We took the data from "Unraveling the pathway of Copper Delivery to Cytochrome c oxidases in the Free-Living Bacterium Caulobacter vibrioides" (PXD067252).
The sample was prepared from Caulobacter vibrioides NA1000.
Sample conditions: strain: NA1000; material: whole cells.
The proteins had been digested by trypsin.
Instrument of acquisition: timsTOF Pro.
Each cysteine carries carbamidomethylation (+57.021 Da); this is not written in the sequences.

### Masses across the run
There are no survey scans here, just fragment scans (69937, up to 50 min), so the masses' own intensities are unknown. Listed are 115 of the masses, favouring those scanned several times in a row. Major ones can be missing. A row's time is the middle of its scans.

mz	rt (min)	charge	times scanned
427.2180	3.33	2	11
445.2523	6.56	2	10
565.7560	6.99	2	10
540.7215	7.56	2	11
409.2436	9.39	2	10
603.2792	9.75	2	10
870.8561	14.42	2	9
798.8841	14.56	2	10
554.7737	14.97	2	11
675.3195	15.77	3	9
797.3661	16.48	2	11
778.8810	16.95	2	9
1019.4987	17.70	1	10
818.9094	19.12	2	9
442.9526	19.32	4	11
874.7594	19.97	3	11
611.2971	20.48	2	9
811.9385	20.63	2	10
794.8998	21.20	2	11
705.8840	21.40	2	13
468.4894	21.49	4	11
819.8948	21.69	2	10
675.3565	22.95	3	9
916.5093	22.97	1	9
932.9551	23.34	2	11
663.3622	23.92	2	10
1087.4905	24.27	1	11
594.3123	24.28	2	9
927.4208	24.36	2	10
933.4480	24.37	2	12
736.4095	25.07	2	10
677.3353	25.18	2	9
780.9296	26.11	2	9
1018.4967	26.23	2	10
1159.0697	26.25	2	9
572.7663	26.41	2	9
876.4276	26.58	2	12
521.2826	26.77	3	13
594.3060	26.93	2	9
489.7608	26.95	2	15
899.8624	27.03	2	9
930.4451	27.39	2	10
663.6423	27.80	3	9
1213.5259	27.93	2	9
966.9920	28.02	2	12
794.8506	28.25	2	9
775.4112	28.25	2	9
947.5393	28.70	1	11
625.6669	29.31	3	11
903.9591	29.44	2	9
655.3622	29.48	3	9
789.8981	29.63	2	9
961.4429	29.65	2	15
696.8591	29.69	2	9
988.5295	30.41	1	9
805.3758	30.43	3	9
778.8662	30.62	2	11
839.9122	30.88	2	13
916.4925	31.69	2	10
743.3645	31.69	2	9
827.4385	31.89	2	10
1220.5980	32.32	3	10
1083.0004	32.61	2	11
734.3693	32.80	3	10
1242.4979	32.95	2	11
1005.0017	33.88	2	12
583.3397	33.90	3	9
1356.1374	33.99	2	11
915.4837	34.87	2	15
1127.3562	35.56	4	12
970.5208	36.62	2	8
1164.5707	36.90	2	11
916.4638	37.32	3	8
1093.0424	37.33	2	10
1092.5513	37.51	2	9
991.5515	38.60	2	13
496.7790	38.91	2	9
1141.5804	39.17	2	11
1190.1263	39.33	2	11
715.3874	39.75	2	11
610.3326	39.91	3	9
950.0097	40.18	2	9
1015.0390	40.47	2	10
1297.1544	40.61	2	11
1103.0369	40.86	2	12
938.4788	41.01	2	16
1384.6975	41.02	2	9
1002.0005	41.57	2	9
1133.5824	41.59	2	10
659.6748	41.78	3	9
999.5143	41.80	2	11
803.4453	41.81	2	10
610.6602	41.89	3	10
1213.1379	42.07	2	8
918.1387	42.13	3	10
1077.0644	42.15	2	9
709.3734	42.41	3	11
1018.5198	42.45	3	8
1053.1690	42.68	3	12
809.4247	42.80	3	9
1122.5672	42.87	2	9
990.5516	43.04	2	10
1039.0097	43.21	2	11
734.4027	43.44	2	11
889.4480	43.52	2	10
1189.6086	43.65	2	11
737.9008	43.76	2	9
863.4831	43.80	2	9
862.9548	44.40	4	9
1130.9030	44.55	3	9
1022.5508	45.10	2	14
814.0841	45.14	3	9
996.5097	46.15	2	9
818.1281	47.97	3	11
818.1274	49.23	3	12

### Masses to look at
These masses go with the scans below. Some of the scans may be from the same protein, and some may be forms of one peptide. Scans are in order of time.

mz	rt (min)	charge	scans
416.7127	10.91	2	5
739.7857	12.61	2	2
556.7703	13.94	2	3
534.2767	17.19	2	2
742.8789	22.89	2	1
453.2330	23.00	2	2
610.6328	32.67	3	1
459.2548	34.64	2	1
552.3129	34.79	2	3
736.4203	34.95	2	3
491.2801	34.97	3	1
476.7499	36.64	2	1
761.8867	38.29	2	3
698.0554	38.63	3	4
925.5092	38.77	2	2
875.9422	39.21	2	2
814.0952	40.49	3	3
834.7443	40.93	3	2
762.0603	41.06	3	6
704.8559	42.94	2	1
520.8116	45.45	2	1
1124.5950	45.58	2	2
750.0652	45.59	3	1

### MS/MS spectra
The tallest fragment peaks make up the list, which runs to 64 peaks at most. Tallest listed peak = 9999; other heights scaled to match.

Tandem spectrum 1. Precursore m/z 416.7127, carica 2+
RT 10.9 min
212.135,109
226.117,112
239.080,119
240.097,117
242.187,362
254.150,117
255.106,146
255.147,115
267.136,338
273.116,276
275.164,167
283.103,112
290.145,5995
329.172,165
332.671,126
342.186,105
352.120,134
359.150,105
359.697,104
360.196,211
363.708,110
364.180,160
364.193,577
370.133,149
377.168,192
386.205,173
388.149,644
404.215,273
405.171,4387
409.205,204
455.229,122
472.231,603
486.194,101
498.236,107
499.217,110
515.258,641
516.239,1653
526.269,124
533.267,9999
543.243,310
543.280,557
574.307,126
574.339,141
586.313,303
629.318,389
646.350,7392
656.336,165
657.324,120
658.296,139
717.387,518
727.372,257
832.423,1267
Peptide call: DALKDDR [99%]
Protein: Ribonuclease E (rne, A0A0H3CAR6)
Interpreted peaks: internal LK 242.187, y4++ 267.136, y2-NH3+ 273.116, y2+ 290.145, y3-NH3+ 388.149, y3+ 405.171, y4-H2O+ 515.258, y4-NH3+ 516.239, y4+ 533.267, b5+ 543.280, y5-NH3+ 629.318, y5+ 646.350, b6+ 658.296, y6+ 717.387

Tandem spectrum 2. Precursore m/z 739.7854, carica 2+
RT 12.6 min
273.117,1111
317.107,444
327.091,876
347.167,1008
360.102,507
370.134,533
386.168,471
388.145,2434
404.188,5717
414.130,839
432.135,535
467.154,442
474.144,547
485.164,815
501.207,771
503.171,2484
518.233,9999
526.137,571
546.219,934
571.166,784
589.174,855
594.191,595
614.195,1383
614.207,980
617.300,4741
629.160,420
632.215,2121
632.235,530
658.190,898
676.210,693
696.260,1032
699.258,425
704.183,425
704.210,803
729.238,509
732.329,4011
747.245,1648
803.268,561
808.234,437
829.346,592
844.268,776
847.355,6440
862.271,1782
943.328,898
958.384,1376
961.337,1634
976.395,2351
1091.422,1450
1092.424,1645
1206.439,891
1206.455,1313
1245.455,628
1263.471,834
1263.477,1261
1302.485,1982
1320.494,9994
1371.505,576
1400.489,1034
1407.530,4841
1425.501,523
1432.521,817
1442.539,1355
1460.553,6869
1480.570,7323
Peptide call: ASGGDDEDDVNGGDR [99%]
Protein: Ribonuclease E (rne, A0A0H3CAR6)
Interpreted peaks: b4+ 273.117, internal SGGD 317.107, y3+ 347.167, internal DDE 360.102, b5-H2O+ 370.134, internal DVNG 386.168, b5+ 388.145, y4+ 404.188, b6-H2O+ 485.164, y5-NH3+ 501.207, b6+ 503.171, y5+ 518.233, y10++ 546.219, b7-H2O+ 614.207, y6+ 617.300, b7+ 632.215, y12++ 632.235, b8-H2O+ 729.238, y7+ 732.329, b8+ 747.245, y8-H2O+ 829.346, b9-H2O+ 844.268, y8+ 847.355, b9+ 862.271, b10-H2O+ 943.328, y9-H2O+ 958.384, b10+ 961.337, y9+ 976.395, y10+ 1091.422, y10+ isotope 1092.424, y11+ 1206.455, y12-H2O+ 1245.455, y12+ 1263.471, y13-H2O+ 1302.485, y13+ 1320.494, y14+ 1407.530

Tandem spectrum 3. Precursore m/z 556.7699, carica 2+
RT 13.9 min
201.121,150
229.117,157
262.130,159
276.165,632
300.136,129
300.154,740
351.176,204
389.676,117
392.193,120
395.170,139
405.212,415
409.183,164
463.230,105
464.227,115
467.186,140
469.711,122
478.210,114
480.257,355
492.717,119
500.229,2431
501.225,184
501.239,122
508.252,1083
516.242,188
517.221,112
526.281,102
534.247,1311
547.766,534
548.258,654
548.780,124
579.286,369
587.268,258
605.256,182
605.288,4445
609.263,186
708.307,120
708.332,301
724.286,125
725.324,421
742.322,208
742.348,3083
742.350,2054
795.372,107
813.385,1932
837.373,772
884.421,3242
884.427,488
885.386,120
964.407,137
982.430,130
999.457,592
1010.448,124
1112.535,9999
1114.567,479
Peptide call: IDAAHAEETR [99%]
Protein: Ribonuclease E (rne, A0A0H3CAR6)
Interpreted peaks: a2+ 201.121, b2+ 229.117, y2+ 276.165, b3+ 300.154, internal AAHA 351.176, y3+ 405.212, internal AHAE 409.183, internal HAEE 467.186, b9++ 469.711, a5+ 480.257, y9++ 500.229, b5+ 508.252, y4-H2O+ 516.242, y4-NH3+ 517.221, y4+ 534.247, precursor-H2O++ 547.766, precursor-NH3++ 548.258, b6+ 579.286, y5-H2O+ 587.268, y5+ 605.288, b7+ 708.332, y6-NH3+ 725.324, y6+ 742.348, y7-H2O+ 795.372, y7+ 813.385, b8+ 837.373, y8+ 884.421, y9-NH3+ 982.430, y9+ 999.457, precursor+ 1112.535

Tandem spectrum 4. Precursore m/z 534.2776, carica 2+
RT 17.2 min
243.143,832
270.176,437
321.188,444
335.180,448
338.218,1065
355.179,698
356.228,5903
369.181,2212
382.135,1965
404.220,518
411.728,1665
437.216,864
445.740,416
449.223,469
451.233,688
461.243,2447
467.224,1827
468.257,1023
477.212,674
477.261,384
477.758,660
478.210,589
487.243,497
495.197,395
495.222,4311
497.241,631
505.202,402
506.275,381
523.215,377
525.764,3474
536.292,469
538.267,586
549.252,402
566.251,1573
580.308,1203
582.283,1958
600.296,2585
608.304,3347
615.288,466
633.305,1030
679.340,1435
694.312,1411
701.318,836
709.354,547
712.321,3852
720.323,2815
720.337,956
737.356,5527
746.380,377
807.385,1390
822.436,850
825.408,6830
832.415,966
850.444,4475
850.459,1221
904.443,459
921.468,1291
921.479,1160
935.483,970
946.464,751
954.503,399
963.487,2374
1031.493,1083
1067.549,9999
Peptide call: NKIEDHLAQ [99%]
Protein: Ribonuclease E (rne, A0A0H3CAR6)
Interpreted peaks: b2+ 243.143, b3-H2O+ 338.218, b3+ 356.228, b6++ 369.181, internal EDH 382.135, internal DHLA 437.216, y4-NH3+ 451.233, b8++ 461.243, y4+ 468.257, y8++ 477.261, internal IEDH 495.222, precursor-NH3++ 525.764, y5-NH3+ 566.251, b5-H2O+ 582.283, b5+ 600.296, y6-H2O+ 694.312, y6+ 712.321, b6-NH3+ 720.337, b6+ 737.356, y7-H2O+ 807.385, y7+ 825.408, b7-H2O+ 832.415, b7+ 850.444, b8-NH3+ 904.443, b8+ 921.479, y8-H2O+ 935.483, precursor+ 1067.549

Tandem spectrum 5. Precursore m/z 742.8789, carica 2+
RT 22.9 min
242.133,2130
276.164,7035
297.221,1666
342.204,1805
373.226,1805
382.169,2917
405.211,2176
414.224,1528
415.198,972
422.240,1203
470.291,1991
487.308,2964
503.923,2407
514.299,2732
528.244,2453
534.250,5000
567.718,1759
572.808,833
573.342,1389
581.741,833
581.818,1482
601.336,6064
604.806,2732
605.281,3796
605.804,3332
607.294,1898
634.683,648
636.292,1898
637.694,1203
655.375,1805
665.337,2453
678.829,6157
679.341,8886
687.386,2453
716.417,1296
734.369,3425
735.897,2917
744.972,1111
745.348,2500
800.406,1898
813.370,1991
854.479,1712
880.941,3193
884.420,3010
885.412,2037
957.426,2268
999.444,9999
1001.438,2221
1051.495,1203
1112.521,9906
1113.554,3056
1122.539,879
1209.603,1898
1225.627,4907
Against scan 3, the neutral mass is about 372.22 Da heavier. Shared peaks include that scan's y2+, y3+, y4+, y5+, y7+, y8+ and y9+. Moved by the same mass: scan 3's b2+ to 601.336 (b5+ here), b8+ to 1209.603 (b11+ here).
Peptide call: KMLIDAAHAEETR [99%]
Protein: Ribonuclease E (rne, A0A0H3CAR6)
Interpreted peaks: b2-H2O+ 242.133, y2+ 276.164, internal LID 342.204, b3+ 373.226, y3+ 405.211, y4+ 534.250, a5+ 573.342, b5+ 601.336, y11-NH3++ 604.806, y5+ 605.281, y12++ 678.829, precursor-NH3++ 734.369, y7+ 813.370, y8+ 884.420, y9+ 999.444, y10+ 1112.521, b11+ 1209.603, y11+ 1225.627

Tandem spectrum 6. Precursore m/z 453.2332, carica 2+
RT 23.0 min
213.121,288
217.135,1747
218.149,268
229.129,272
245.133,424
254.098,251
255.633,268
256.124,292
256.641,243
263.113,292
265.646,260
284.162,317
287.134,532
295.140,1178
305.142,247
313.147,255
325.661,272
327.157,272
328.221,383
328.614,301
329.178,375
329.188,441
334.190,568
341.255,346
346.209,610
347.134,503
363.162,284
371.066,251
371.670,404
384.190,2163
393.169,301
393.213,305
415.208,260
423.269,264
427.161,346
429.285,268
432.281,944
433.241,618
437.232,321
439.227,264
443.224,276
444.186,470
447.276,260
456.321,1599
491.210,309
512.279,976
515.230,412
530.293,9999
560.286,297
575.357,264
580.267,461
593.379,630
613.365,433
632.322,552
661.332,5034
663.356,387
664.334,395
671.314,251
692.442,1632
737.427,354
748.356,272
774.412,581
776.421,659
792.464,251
Peptide call: MLMPSQAK [99%]
Protein: Ribonuclease E (rne, A0A0H3CAR6)
Interpreted peaks: a2+ 217.135, y2+ 218.149, b2+ 245.133, y5-H2O++ 256.641, y5++ 265.646, internal SQA 287.134, y3-NH3+ 329.178, y3+ 346.209, internal PSQA 384.190, y4+ 433.241, y5-H2O+ 512.279, y5+ 530.293, y6+ 661.332, y7+ 774.412

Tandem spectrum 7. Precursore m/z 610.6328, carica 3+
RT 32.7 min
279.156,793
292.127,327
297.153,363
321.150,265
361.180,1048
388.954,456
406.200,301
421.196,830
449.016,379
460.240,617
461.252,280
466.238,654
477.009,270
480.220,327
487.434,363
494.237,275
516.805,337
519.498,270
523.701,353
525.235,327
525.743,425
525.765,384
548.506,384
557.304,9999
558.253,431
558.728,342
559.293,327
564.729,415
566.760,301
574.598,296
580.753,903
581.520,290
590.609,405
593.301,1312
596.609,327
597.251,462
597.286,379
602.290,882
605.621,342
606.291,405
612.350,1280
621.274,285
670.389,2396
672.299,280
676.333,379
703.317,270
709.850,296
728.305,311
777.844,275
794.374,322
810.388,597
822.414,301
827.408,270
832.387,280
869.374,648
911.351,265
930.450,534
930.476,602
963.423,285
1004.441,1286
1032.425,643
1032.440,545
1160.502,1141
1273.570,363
Peptide call: NEIHPDYYQIPVADR [85%]
Protein: Ribonuclease E (rne, A0A0H3CAR6)
Interpreted peaks: y5++ 279.156, internal YQ 292.127, y3+ 361.180, a4+ 466.238, b4+ 494.237, y5+ 557.304, b9++ 580.753, y6+ 670.389, b7+ 869.374, a8+ 1004.441, b8+ 1032.440, b9+ 1160.502, b10+ 1273.570

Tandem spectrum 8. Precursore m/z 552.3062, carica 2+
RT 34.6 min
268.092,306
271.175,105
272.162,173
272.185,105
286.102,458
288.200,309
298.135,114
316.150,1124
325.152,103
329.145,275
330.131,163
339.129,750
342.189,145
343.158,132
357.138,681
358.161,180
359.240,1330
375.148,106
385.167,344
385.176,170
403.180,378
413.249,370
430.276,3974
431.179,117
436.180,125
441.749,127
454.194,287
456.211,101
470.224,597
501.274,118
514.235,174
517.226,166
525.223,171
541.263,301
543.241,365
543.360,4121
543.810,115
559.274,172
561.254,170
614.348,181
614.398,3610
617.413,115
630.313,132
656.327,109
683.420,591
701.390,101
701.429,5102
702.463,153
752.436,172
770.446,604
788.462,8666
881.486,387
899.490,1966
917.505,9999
Peptide call: SVESSALAALR [99%]
Protein: Ribonuclease E (rne, A0A0H3CAR6)
Interpreted peaks: y2-NH3+ 271.175, internal SAL 272.162, y5++ 272.185, y2+ 288.200, b3+ 316.150, y3+ 359.240, internal ESSA 375.148, b4-H2O+ 385.167, b4+ 403.180, y4-NH3+ 413.249, y4+ 430.276, b6-H2O+ 543.241, y5+ 543.360, b6+ 561.254, y6+ 614.398, b7-H2O+ 656.327, y7-H2O+ 683.420, y7+ 701.429, y8-H2O+ 770.446, y8+ 788.462, y9-H2O+ 899.490, y9+ 917.505

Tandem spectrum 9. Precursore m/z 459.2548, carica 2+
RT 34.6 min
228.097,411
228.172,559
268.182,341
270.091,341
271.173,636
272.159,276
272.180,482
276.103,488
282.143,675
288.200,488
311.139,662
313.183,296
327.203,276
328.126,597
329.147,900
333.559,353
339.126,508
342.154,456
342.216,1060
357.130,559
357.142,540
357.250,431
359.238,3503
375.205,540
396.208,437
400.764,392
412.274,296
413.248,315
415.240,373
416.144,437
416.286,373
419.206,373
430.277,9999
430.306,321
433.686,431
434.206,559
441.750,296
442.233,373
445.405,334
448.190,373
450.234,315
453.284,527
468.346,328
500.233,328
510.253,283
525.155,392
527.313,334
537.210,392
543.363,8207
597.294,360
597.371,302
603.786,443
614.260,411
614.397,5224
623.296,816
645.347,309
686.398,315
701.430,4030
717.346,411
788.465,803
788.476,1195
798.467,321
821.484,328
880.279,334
Against scan 8, the neutral mass is about 186.10 Da lighter. Shared peaks include that scan's y2+, y3+, y4+, y5+, y5++, y6+, y7+ and y8+.
Peptide call: ESSALAALR [99%]
Protein: Ribonuclease E (rne, A0A0H3CAR6)
Interpreted peaks: y2-NH3+ 271.173, internal SAL 272.159, y5++ 272.180, y2+ 288.200, internal ALAA 327.203, y3-NH3+ 342.216, b4-H2O+ 357.142, y3+ 359.238, y4-NH3+ 413.248, y4+ 430.277, y5+ 543.363, y6-NH3+ 597.371, y6+ 614.397, y7+ 701.430, y8+ 788.465

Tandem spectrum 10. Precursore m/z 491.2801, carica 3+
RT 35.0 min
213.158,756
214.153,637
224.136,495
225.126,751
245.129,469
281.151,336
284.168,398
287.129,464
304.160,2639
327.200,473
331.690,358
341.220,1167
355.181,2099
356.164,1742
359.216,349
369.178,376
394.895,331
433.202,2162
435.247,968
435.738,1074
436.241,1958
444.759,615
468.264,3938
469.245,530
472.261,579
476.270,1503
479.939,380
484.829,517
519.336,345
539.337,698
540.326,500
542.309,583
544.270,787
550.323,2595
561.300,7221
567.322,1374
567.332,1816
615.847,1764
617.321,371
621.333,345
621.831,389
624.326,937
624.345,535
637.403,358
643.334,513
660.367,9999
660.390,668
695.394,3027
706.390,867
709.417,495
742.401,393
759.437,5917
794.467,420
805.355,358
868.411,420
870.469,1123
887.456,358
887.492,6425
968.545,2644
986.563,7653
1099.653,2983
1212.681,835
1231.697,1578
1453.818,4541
Peptide call: QIMLVQVVKEER [99%]
Protein: Ribonuclease E (rne, A0A0H3CAR6)
Interpreted peaks: internal LV 213.158, a2+ 214.153, b2-H2O+ 224.136, b2-NH3+ 225.126, y4++ 281.151, y2+ 304.160, internal VQV 327.200, internal LVQ 341.220, b3-H2O+ 355.181, b3-NH3+ 356.164, y3+ 433.202, y7-H2O++ 435.247, y7-NH3++ 435.738, b4-H2O+ 468.264, b4-NH3+ 469.245, internal MLVQ 472.261, y4-NH3+ 544.270, y9++ 550.323, y4+ 561.300, b5-H2O+ 567.332, y10++ 615.847, y5-NH3+ 643.334, y5+ 660.367, b6-H2O+ 695.394, y6-NH3+ 742.401, y6+ 759.437, b7-H2O+ 794.467, y7-NH3+ 870.469, y7+ 887.492, y8-H2O+ 968.545, y8+ 986.563, y9+ 1099.653, y10-H2O+ 1212.681

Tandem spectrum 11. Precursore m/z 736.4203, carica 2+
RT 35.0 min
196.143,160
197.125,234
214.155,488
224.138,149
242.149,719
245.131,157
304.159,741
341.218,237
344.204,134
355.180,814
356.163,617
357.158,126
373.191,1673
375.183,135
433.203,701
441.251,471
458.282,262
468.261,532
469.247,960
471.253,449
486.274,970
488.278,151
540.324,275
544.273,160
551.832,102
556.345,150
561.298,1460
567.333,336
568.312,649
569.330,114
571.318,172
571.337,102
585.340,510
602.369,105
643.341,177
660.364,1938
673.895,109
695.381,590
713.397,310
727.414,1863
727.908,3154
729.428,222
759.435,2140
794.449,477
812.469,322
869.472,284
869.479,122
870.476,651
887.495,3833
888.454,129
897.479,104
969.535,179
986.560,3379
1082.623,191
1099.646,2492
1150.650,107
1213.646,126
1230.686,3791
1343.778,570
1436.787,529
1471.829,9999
The same neutral mass as scan 10, at another charge and at about the same time. Shared peaks include that scan's y2+, y3+, y4+, y5+, y6+, y7+, y8+ and y9+.
Peptide call: QIMLVQVVKEER [99%]
Protein: Ribonuclease E (rne, A0A0H3CAR6)
Interpreted peaks: a2+ 214.155, b2-H2O+ 224.138, b2+ 242.149, internal IM 245.131, y2+ 304.159, internal LVQ 341.218, b3-H2O+ 355.180, b3-NH3+ 356.163, b3+ 373.191, y3+ 433.203, a4+ 458.282, b4-H2O+ 468.261, b4-NH3+ 469.247, b4+ 486.274, y4-NH3+ 544.273, y4+ 561.298, b5-H2O+ 567.333, b5-NH3+ 568.312, b5+ 585.340, y5-NH3+ 643.341, y5+ 660.364, b6+ 713.397, precursor-H2O++ 727.414, precursor-NH3++ 727.908, y6+ 759.435, b7+ 812.469, y7-H2O+ 869.479, y7+ 887.495, y8-NH3+ 969.535, y8+ 986.560, y9-NH3+ 1082.623, y9+ 1099.646, y10+ 1230.686, y11+ 1343.778, precursor+ 1471.829

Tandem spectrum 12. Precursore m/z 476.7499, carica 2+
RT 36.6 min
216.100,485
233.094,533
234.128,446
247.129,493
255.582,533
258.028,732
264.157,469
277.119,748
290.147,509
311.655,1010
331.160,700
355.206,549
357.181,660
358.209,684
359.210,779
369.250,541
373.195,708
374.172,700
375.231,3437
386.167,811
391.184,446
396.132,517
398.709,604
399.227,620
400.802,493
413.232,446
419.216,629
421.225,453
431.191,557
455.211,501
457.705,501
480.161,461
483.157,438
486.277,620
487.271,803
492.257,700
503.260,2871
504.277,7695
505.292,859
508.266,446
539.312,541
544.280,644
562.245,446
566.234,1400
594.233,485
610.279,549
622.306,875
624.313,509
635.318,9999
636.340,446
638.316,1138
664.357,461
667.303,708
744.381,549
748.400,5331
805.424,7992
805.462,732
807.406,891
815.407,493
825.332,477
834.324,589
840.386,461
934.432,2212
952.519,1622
Peptide call: FGLMEISR [99%]
Protein: Ribonuclease E (rne, A0A0H3CAR6)
Interpreted peaks: y3-NH3+ 358.209, internal LME 374.172, y3+ 375.231, y4+ 504.277, y5+ 635.318, y6+ 748.400, y7+ 805.424

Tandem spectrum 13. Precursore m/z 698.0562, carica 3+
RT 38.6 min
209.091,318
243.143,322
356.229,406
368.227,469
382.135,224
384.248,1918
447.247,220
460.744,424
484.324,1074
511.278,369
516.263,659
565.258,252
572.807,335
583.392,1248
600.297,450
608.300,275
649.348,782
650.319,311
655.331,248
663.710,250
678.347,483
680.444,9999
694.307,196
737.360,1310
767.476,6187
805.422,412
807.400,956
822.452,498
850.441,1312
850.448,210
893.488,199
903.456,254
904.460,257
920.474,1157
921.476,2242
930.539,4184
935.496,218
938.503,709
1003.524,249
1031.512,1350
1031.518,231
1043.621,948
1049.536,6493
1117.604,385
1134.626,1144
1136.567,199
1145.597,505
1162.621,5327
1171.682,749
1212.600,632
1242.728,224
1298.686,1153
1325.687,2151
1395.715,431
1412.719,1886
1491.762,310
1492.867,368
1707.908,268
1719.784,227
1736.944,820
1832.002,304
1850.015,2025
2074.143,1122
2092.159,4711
Against scan 4, this peptide measures about 1024.61 Da heavier. Recurring here: that scan's b2+, b3+, b5+, b6+, b7+ and b8+. Moved by the same mass: that scan's y4+ to 1492.867 (y13+ here), y6+ to 1736.944 (y15+ here), y7+ to 1850.015 (y16+ here).
Peptide call: NKIEDHLAQIYSPVVPLR [99%]
Protein: Ribonuclease E (rne, A0A0H3CAR6)
Interpreted peaks: b2+ 243.143, b3+ 356.229, y3-NH3+ 368.227, internal EDH 382.135, y4+ 484.324, b9-H2O++ 516.263, b10-H2O++ 572.807, y5+ 583.392, b5+ 600.297, y6+ 680.444, b6+ 737.360, y7+ 767.476, b7+ 850.441, a8+ 893.488, b8-NH3+ 904.460, b8+ 921.476, y8+ 930.539, b9-H2O+ 1031.518, y9+ 1043.621, b9+ 1049.536, a10+ 1134.626, b10-NH3+ 1145.597, b10+ 1162.621, y10+ 1171.682, y11+ 1242.728, b11+ 1325.687, b12+ 1412.719, b13-H2O+ 1491.762, y13+ 1492.867, b15+ 1707.908, y15+ 1736.944, y16-H2O+ 1832.002, y16+ 1850.015, precursor+ 2092.159

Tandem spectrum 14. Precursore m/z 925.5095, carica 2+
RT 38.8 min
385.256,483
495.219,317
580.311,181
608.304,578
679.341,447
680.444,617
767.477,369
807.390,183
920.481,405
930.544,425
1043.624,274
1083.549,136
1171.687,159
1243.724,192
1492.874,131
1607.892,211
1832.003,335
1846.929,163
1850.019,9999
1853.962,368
Compared with scan 13, this peptide measures about 242.14 Da lighter. Shared peaks include scan 13's y6+, y7+, y8+, y9+, y10+ and y13+. Shifted by that mass: scan 13's b6+ to 495.219 (b4+ here), b7+ to 608.304 (b5+ here), b8+ to 679.341 (b6+ here), b9+ to 807.390 (b7+ here), b10+ to 920.481 (b8+ here).
Peptide call: IEDHLAQIYSPVVPLR [99%]
Protein: Ribonuclease E (rne, A0A0H3CAR6)
Interpreted peaks: y3+ 385.256, b4+ 495.219, a5+ 580.311, b5+ 608.304, b6+ 679.341, y6+ 680.444, y7+ 767.477, b7+ 807.390, b8+ 920.481, y8+ 930.544, y9+ 1043.624, b9+ 1083.549, y10+ 1171.687, y13+ 1492.874, y14+ 1607.892, precursor+ 1850.019

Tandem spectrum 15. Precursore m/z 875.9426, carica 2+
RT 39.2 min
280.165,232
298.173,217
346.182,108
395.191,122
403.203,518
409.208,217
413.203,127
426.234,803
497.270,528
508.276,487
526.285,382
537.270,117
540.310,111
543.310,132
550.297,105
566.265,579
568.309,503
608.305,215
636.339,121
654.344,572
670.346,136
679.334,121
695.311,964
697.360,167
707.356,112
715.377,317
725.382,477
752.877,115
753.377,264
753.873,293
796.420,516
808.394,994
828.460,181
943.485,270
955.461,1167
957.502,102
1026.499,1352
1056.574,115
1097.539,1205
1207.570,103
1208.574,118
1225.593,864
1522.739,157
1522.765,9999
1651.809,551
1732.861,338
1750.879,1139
Peptide call: VEPSLQAAFIEYGGNR [99%]
Protein: Ribonuclease E (rne, A0A0H3CAR6)
Interpreted peaks: a3+ 298.173, y3+ 346.182, b4-H2O+ 395.191, y4+ 403.203, b4+ 413.203, internal PSLQ 426.234, internal PSLQA 497.270, b5-H2O+ 508.276, b5+ 526.285, y5+ 566.265, internal PSLQAA 568.309, b6-H2O+ 636.339, b6+ 654.344, y6+ 695.311, b7+ 725.382, y14-H2O++ 752.877, y14-NH3++ 753.377, y14-NH3++ isotope 753.873, b8+ 796.420, y7+ 808.394, b9+ 943.485, y8+ 955.461, y9+ 1026.499, b10+ 1056.574, y10+ 1097.539, y11-NH3+ 1208.574, y11+ 1225.593, y14+ 1522.765, y15+ 1651.809, precursor+ 1750.879

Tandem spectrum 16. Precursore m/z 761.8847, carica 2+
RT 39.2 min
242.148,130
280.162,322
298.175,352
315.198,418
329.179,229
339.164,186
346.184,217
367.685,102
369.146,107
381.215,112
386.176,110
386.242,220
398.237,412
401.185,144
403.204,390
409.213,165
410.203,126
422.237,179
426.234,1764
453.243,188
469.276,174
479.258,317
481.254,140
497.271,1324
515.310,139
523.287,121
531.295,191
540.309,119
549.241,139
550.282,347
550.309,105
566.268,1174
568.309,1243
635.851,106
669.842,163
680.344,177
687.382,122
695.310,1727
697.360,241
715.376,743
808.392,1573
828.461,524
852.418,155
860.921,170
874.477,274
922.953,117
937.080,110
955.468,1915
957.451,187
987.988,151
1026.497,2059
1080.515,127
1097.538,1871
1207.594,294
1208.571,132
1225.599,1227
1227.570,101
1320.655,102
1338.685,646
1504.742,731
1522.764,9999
Against scan 15, this peptide measures about 228.12 Da lighter. The peaks in common include that scan's y4+, y5+, y6+, y7+, y8+, y9+, y10+ and y11+. Moved by the same mass: scan 15's b5+ to 298.175 (b3+ here), b6+ to 426.234 (b4+ here), b7+ to 497.271 (b5+ here), b8+ to 568.309 (b6+ here), b9+ to 715.376 (b7+ here).
Peptide call: PSLQAAFIEYGGNR [99%]
Protein: Ribonuclease E (rne, A0A0H3CAR6)
Interpreted peaks: internal LQ 242.148, b3-H2O+ 280.162, b3+ 298.175, internal SLQ 329.179, y3+ 346.184, y4-NH3+ 386.176, a4+ 398.237, y4+ 403.204, b4+ 426.234, a5+ 469.276, b5-H2O+ 479.258, b5+ 497.271, a6+ 540.309, y5-NH3+ 549.241, y5+ 566.268, b6+ 568.309, y12++ 669.842, a7+ 687.382, y6+ 695.310, b7-H2O+ 697.360, b7+ 715.376, y7+ 808.392, b8+ 828.461, y8+ 955.468, y9+ 1026.497, y10-NH3+ 1080.515, y10+ 1097.538, y11-H2O+ 1207.594, y11-NH3+ 1208.571, y11+ 1225.599, y12-H2O+ 1320.655, y12+ 1338.685, precursor+ 1522.764

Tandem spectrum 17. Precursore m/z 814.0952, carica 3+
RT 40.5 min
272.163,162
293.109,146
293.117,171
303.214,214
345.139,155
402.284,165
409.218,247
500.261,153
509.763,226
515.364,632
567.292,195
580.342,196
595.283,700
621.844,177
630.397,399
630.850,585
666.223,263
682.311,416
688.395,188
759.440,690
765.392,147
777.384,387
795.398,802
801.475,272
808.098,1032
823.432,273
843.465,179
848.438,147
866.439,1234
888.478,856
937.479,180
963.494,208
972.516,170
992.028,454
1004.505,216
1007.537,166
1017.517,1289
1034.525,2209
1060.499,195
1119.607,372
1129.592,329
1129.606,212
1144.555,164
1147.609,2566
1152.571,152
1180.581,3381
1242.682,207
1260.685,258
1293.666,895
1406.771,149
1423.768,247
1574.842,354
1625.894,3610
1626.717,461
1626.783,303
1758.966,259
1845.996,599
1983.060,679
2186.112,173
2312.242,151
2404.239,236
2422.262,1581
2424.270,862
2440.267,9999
Peptide call: ENTLHSIAPALIYEEEDLVKR [99%]
Protein: Ribonuclease E (rne, A0A0H3CAR6)
Interpreted peaks: internal SIA 272.163, y2+ 303.214, b3+ 345.139, y3+ 402.284, internal HSIA 409.218, y8-H2O++ 500.261, y4+ 515.364, a5+ 567.292, b5+ 595.283, b12-H2O++ 621.844, y5+ 630.397, b12++ 630.850, b6+ 682.311, y6+ 759.440, b7-H2O+ 777.384, b7+ 795.398, precursor-H2O+++ 808.098, y14++ 823.432, b8-H2O+ 848.438, b8+ 866.439, y7+ 888.478, b9+ 963.494, y17++ 992.028, y8+ 1017.517, b10+ 1034.525, a11+ 1119.607, b11-H2O+ 1129.606, b11+ 1147.609, y9+ 1180.581, b12-H2O+ 1242.682, b12+ 1260.685, y10+ 1293.666, y11+ 1406.771, b13+ 1423.768, y13+ 1574.842, y15+ 1758.966, y16+ 1845.996, y17+ 1983.060, precursor+ 2440.267

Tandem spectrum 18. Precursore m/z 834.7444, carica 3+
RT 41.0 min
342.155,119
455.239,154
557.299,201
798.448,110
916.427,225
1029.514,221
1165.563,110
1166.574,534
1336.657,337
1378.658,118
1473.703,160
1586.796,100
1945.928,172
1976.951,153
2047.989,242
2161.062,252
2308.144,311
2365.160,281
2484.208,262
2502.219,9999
Relative to scan 7, the neutral mass is about 672.33 Da heavier. Shared peaks include scan 7's y5+. Moved by the same mass: that scan's b4+ to 1166.574 (b10+ here), b10+ to 1945.928 (b16+ here).
Peptide call: HGFLAFNEIHPDYYQIPVADR [99%]
Protein: Ribonuclease E (rne, A0A0H3CAR6)
Interpreted peaks: b3+ 342.155, b4+ 455.239, y5+ 557.299, y7+ 798.448, b8+ 916.427, b9+ 1029.514, b10+ 1166.574, y11+ 1336.657, b12+ 1378.658, y12+ 1473.703, y13+ 1586.796, b16+ 1945.928, y16+ 1976.951, y17+ 2047.989, y18+ 2161.062, y19+ 2308.144, y20+ 2365.160, precursor+ 2502.219

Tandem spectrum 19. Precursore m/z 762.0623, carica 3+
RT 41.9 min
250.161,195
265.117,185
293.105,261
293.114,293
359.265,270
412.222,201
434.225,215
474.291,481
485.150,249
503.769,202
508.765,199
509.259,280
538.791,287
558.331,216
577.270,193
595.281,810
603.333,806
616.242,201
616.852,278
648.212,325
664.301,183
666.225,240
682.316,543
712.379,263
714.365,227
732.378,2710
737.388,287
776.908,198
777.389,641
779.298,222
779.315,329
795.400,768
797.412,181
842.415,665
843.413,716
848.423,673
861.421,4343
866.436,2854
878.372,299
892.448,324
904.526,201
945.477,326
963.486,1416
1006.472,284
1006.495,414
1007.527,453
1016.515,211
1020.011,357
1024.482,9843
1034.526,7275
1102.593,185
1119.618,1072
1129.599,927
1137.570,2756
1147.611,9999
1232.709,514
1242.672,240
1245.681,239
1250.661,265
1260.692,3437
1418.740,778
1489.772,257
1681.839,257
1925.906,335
Compared with scan 17, the neutral mass is about 156.10 Da lighter. The peaks in common include that scan's b5+, b6+, b7+, b8+, b9+, b10+, b11+ and b12+. Moved by the same mass: that scan's y4+ to 359.265 (y3+ here), y5+ to 474.291 (y4+ here), y6+ to 603.333 (y5+ here), y7+ to 732.378 (y6+ here), y8+ to 861.421 (y7+ here).
Peptide call: ENTLHSIAPALIYEEEDLVK [99%]
Protein: Ribonuclease E (rne, A0A0H3CAR6)
Interpreted peaks: internal YE-CO 265.117, internal YE 293.114, y3+ 359.265, y4+ 474.291, b10-H2O++ 508.765, b10-NH3++ 509.259, internal PALIY 558.331, b5-H2O+ 577.270, b5+ 595.281, y5+ 603.333, b6-H2O+ 664.301, b6+ 682.316, b13++ 712.379, y6-H2O+ 714.365, y6+ 732.378, b14++ 776.908, b7-H2O+ 777.389, b7+ 795.400, y7-H2O+ 843.413, b8-H2O+ 848.423, y7+ 861.421, b8+ 866.436, b9-H2O+ 945.477, b9+ 963.486, y8-H2O+ 1006.472, b10-H2O+ 1016.515, b18++ 1020.011, y8+ 1024.482, b10+ 1034.526, a11+ 1119.618, b11-H2O+ 1129.599, y9+ 1137.570, b11+ 1147.611, b12-H2O+ 1242.672, y10+ 1250.661, b12+ 1260.692, y12+ 1418.740, y13+ 1489.772, b15+ 1681.839, b17+ 1925.906

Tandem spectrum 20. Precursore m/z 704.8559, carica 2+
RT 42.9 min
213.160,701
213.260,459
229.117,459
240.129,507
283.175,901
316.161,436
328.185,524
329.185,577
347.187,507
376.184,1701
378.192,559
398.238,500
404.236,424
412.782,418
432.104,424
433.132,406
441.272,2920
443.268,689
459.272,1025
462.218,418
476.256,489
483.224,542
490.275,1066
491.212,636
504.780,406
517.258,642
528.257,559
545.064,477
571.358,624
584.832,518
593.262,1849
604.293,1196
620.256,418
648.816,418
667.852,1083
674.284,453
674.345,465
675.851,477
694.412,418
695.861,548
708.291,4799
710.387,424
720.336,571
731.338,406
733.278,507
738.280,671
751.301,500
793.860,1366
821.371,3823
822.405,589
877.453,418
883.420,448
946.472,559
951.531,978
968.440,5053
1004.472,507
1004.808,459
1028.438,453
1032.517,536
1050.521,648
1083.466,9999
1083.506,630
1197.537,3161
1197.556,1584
Peptide call: IVIDFIDMDEAK [99%]
Protein: Ribonuclease E (rne, A0A0H3CAR6)
Interpreted peaks: b2+ 213.160, internal ID 229.117, internal VID 328.185, y3-H2O+ 329.185, y3+ 347.187, internal IDF 376.184, b4+ 441.272, y4+ 462.218, internal DFID 491.212, y5+ 593.262, precursor-H2O++ 695.861, y6+ 708.291, y7+ 821.371, y8+ 968.440, y9+ 1083.466

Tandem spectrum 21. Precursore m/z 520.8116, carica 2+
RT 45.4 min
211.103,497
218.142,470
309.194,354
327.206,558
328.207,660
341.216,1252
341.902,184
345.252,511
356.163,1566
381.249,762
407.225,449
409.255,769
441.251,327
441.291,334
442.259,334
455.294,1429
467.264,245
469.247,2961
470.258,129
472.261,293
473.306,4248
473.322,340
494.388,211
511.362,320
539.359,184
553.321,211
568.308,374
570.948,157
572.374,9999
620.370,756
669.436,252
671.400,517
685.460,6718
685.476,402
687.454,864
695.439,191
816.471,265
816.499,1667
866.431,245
Peptide call: (pyro)-QIMLVQVVK [99%]
Protein: Ribonuclease E (rne, A0A0H3CAR6)
Interpreted peaks: internal LVQ 341.216, y3+ 345.252, b3+ 356.163, a4+ 441.251, y4-H2O+ 455.294, b4+ 469.247, y4+ 473.306, y5+ 572.374, y6+ 685.460, y7+ 816.499

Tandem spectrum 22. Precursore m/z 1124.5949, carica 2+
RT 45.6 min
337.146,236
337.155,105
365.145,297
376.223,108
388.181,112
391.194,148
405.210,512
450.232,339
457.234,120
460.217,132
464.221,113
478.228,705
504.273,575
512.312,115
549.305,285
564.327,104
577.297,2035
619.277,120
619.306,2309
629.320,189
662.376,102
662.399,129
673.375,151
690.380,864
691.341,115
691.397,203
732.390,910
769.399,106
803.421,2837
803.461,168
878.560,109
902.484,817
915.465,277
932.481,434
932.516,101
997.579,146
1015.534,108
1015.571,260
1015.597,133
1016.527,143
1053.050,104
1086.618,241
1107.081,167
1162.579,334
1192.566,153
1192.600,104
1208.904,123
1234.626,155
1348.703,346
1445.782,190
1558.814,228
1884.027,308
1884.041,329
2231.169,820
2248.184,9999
Peptide call: SGGYLVINQTEALVAIDVNSGK [99%]
Protein: Ribonuclease E (rne, A0A0H3CAR6)
Interpreted peaks: b4+ 365.145, internal YLV 376.223, y4-NH3+ 388.181, y4+ 405.210, a5+ 450.232, b5-H2O+ 460.217, b5+ 478.228, y5+ 504.273, a6+ 549.305, b6+ 577.297, y6+ 619.306, b7+ 690.380, y7+ 732.390, y8+ 803.421, y9+ 902.484, b9-NH3+ 915.465, b9+ 932.481, y10-H2O+ 997.579, b10-H2O+ 1015.534, y10+ 1015.571, y11+ 1086.618, b11+ 1162.579, b14+ 1445.782, y15+ 1558.814, y18+ 1884.041, precursor+ 2248.184

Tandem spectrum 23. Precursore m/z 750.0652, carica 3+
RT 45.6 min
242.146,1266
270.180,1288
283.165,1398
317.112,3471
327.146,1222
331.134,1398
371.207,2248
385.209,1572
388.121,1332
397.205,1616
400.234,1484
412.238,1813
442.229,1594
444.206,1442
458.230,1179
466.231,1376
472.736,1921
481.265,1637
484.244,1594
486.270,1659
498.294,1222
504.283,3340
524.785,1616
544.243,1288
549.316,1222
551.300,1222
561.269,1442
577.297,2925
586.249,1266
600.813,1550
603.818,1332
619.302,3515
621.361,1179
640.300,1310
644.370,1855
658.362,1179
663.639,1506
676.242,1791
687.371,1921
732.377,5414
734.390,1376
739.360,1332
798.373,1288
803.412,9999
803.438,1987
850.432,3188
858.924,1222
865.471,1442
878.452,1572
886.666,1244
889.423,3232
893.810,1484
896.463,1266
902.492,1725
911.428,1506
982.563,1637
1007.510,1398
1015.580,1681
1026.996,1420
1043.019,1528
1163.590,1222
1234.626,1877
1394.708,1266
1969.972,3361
Same neutral mass as scan 22, in a different charge state and at about the same time. Recurring here: scan 22's b6+, y5+, y6+, y7+, y8+, y9+ and y10+.
Peptide call: SGGYLVINQTEALVAIDVNSGK [90%]
Protein: Ribonuclease E (rne, A0A0H3CAR6)
Interpreted peaks: y5-H2O+ 486.270, y5+ 504.283, b6+ 577.297, y6+ 619.302, y7+ 732.377, y8+ 803.438, y9+ 902.492, y10+ 1015.580

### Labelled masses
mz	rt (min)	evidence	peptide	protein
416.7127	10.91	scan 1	DALKDDR	rne
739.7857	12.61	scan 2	ASGGDDEDDVNGGDR	rne
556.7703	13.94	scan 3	IDAAHAEETR	rne
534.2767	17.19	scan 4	NKIEDHLAQ	rne
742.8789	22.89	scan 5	KMLIDAAHAEETR	rne
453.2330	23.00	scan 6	MLMPSQAK	rne
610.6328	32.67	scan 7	NEIHPDYYQIPVADR	rne
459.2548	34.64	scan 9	ESSALAALR	rne
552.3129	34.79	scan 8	SVESSALAALR	rne
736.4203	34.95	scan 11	QIMLVQVVKEER	rne
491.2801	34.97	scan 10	QIMLVQVVKEER	rne
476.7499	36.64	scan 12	FGLMEISR	rne
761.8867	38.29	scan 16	PSLQAAFIEYGGNR	rne
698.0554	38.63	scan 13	NKIEDHLAQIYSPVVPLR	rne
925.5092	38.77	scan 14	IEDHLAQIYSPVVPLR	rne
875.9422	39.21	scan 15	VEPSLQAAFIEYGGNR	rne
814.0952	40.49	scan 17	ENTLHSIAPALIYEEEDLVKR	rne
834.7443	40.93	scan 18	HGFLAFNEIHPDYYQIPVADR	rne
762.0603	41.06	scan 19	ENTLHSIAPALIYEEEDLVK	rne
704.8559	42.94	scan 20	IVIDFIDMDEAK	rne
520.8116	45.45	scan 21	(pyro)-QIMLVQVVK	rne
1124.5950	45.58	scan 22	SGGYLVINQTEALVAIDVNSGK	rne
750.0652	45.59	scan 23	SGGYLVINQTEALVAIDVNSGK	rne

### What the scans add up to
- Scans 1, 2, 3, 4, 5, 6, 7, 8, 9, 10, 11, 12, 13, 14, 15, 16, 17, 18, 19, 20, 21, 22 and 23: 21 peptides of Ribonuclease E (rne, A0A0H3CAR6). These scans cover residues 4-16, 50-86, 107-121, 155-166, 254-274, 304-311, 326-365, 400-411, 422-428, 439-446 and 472-482 of its 898 residues.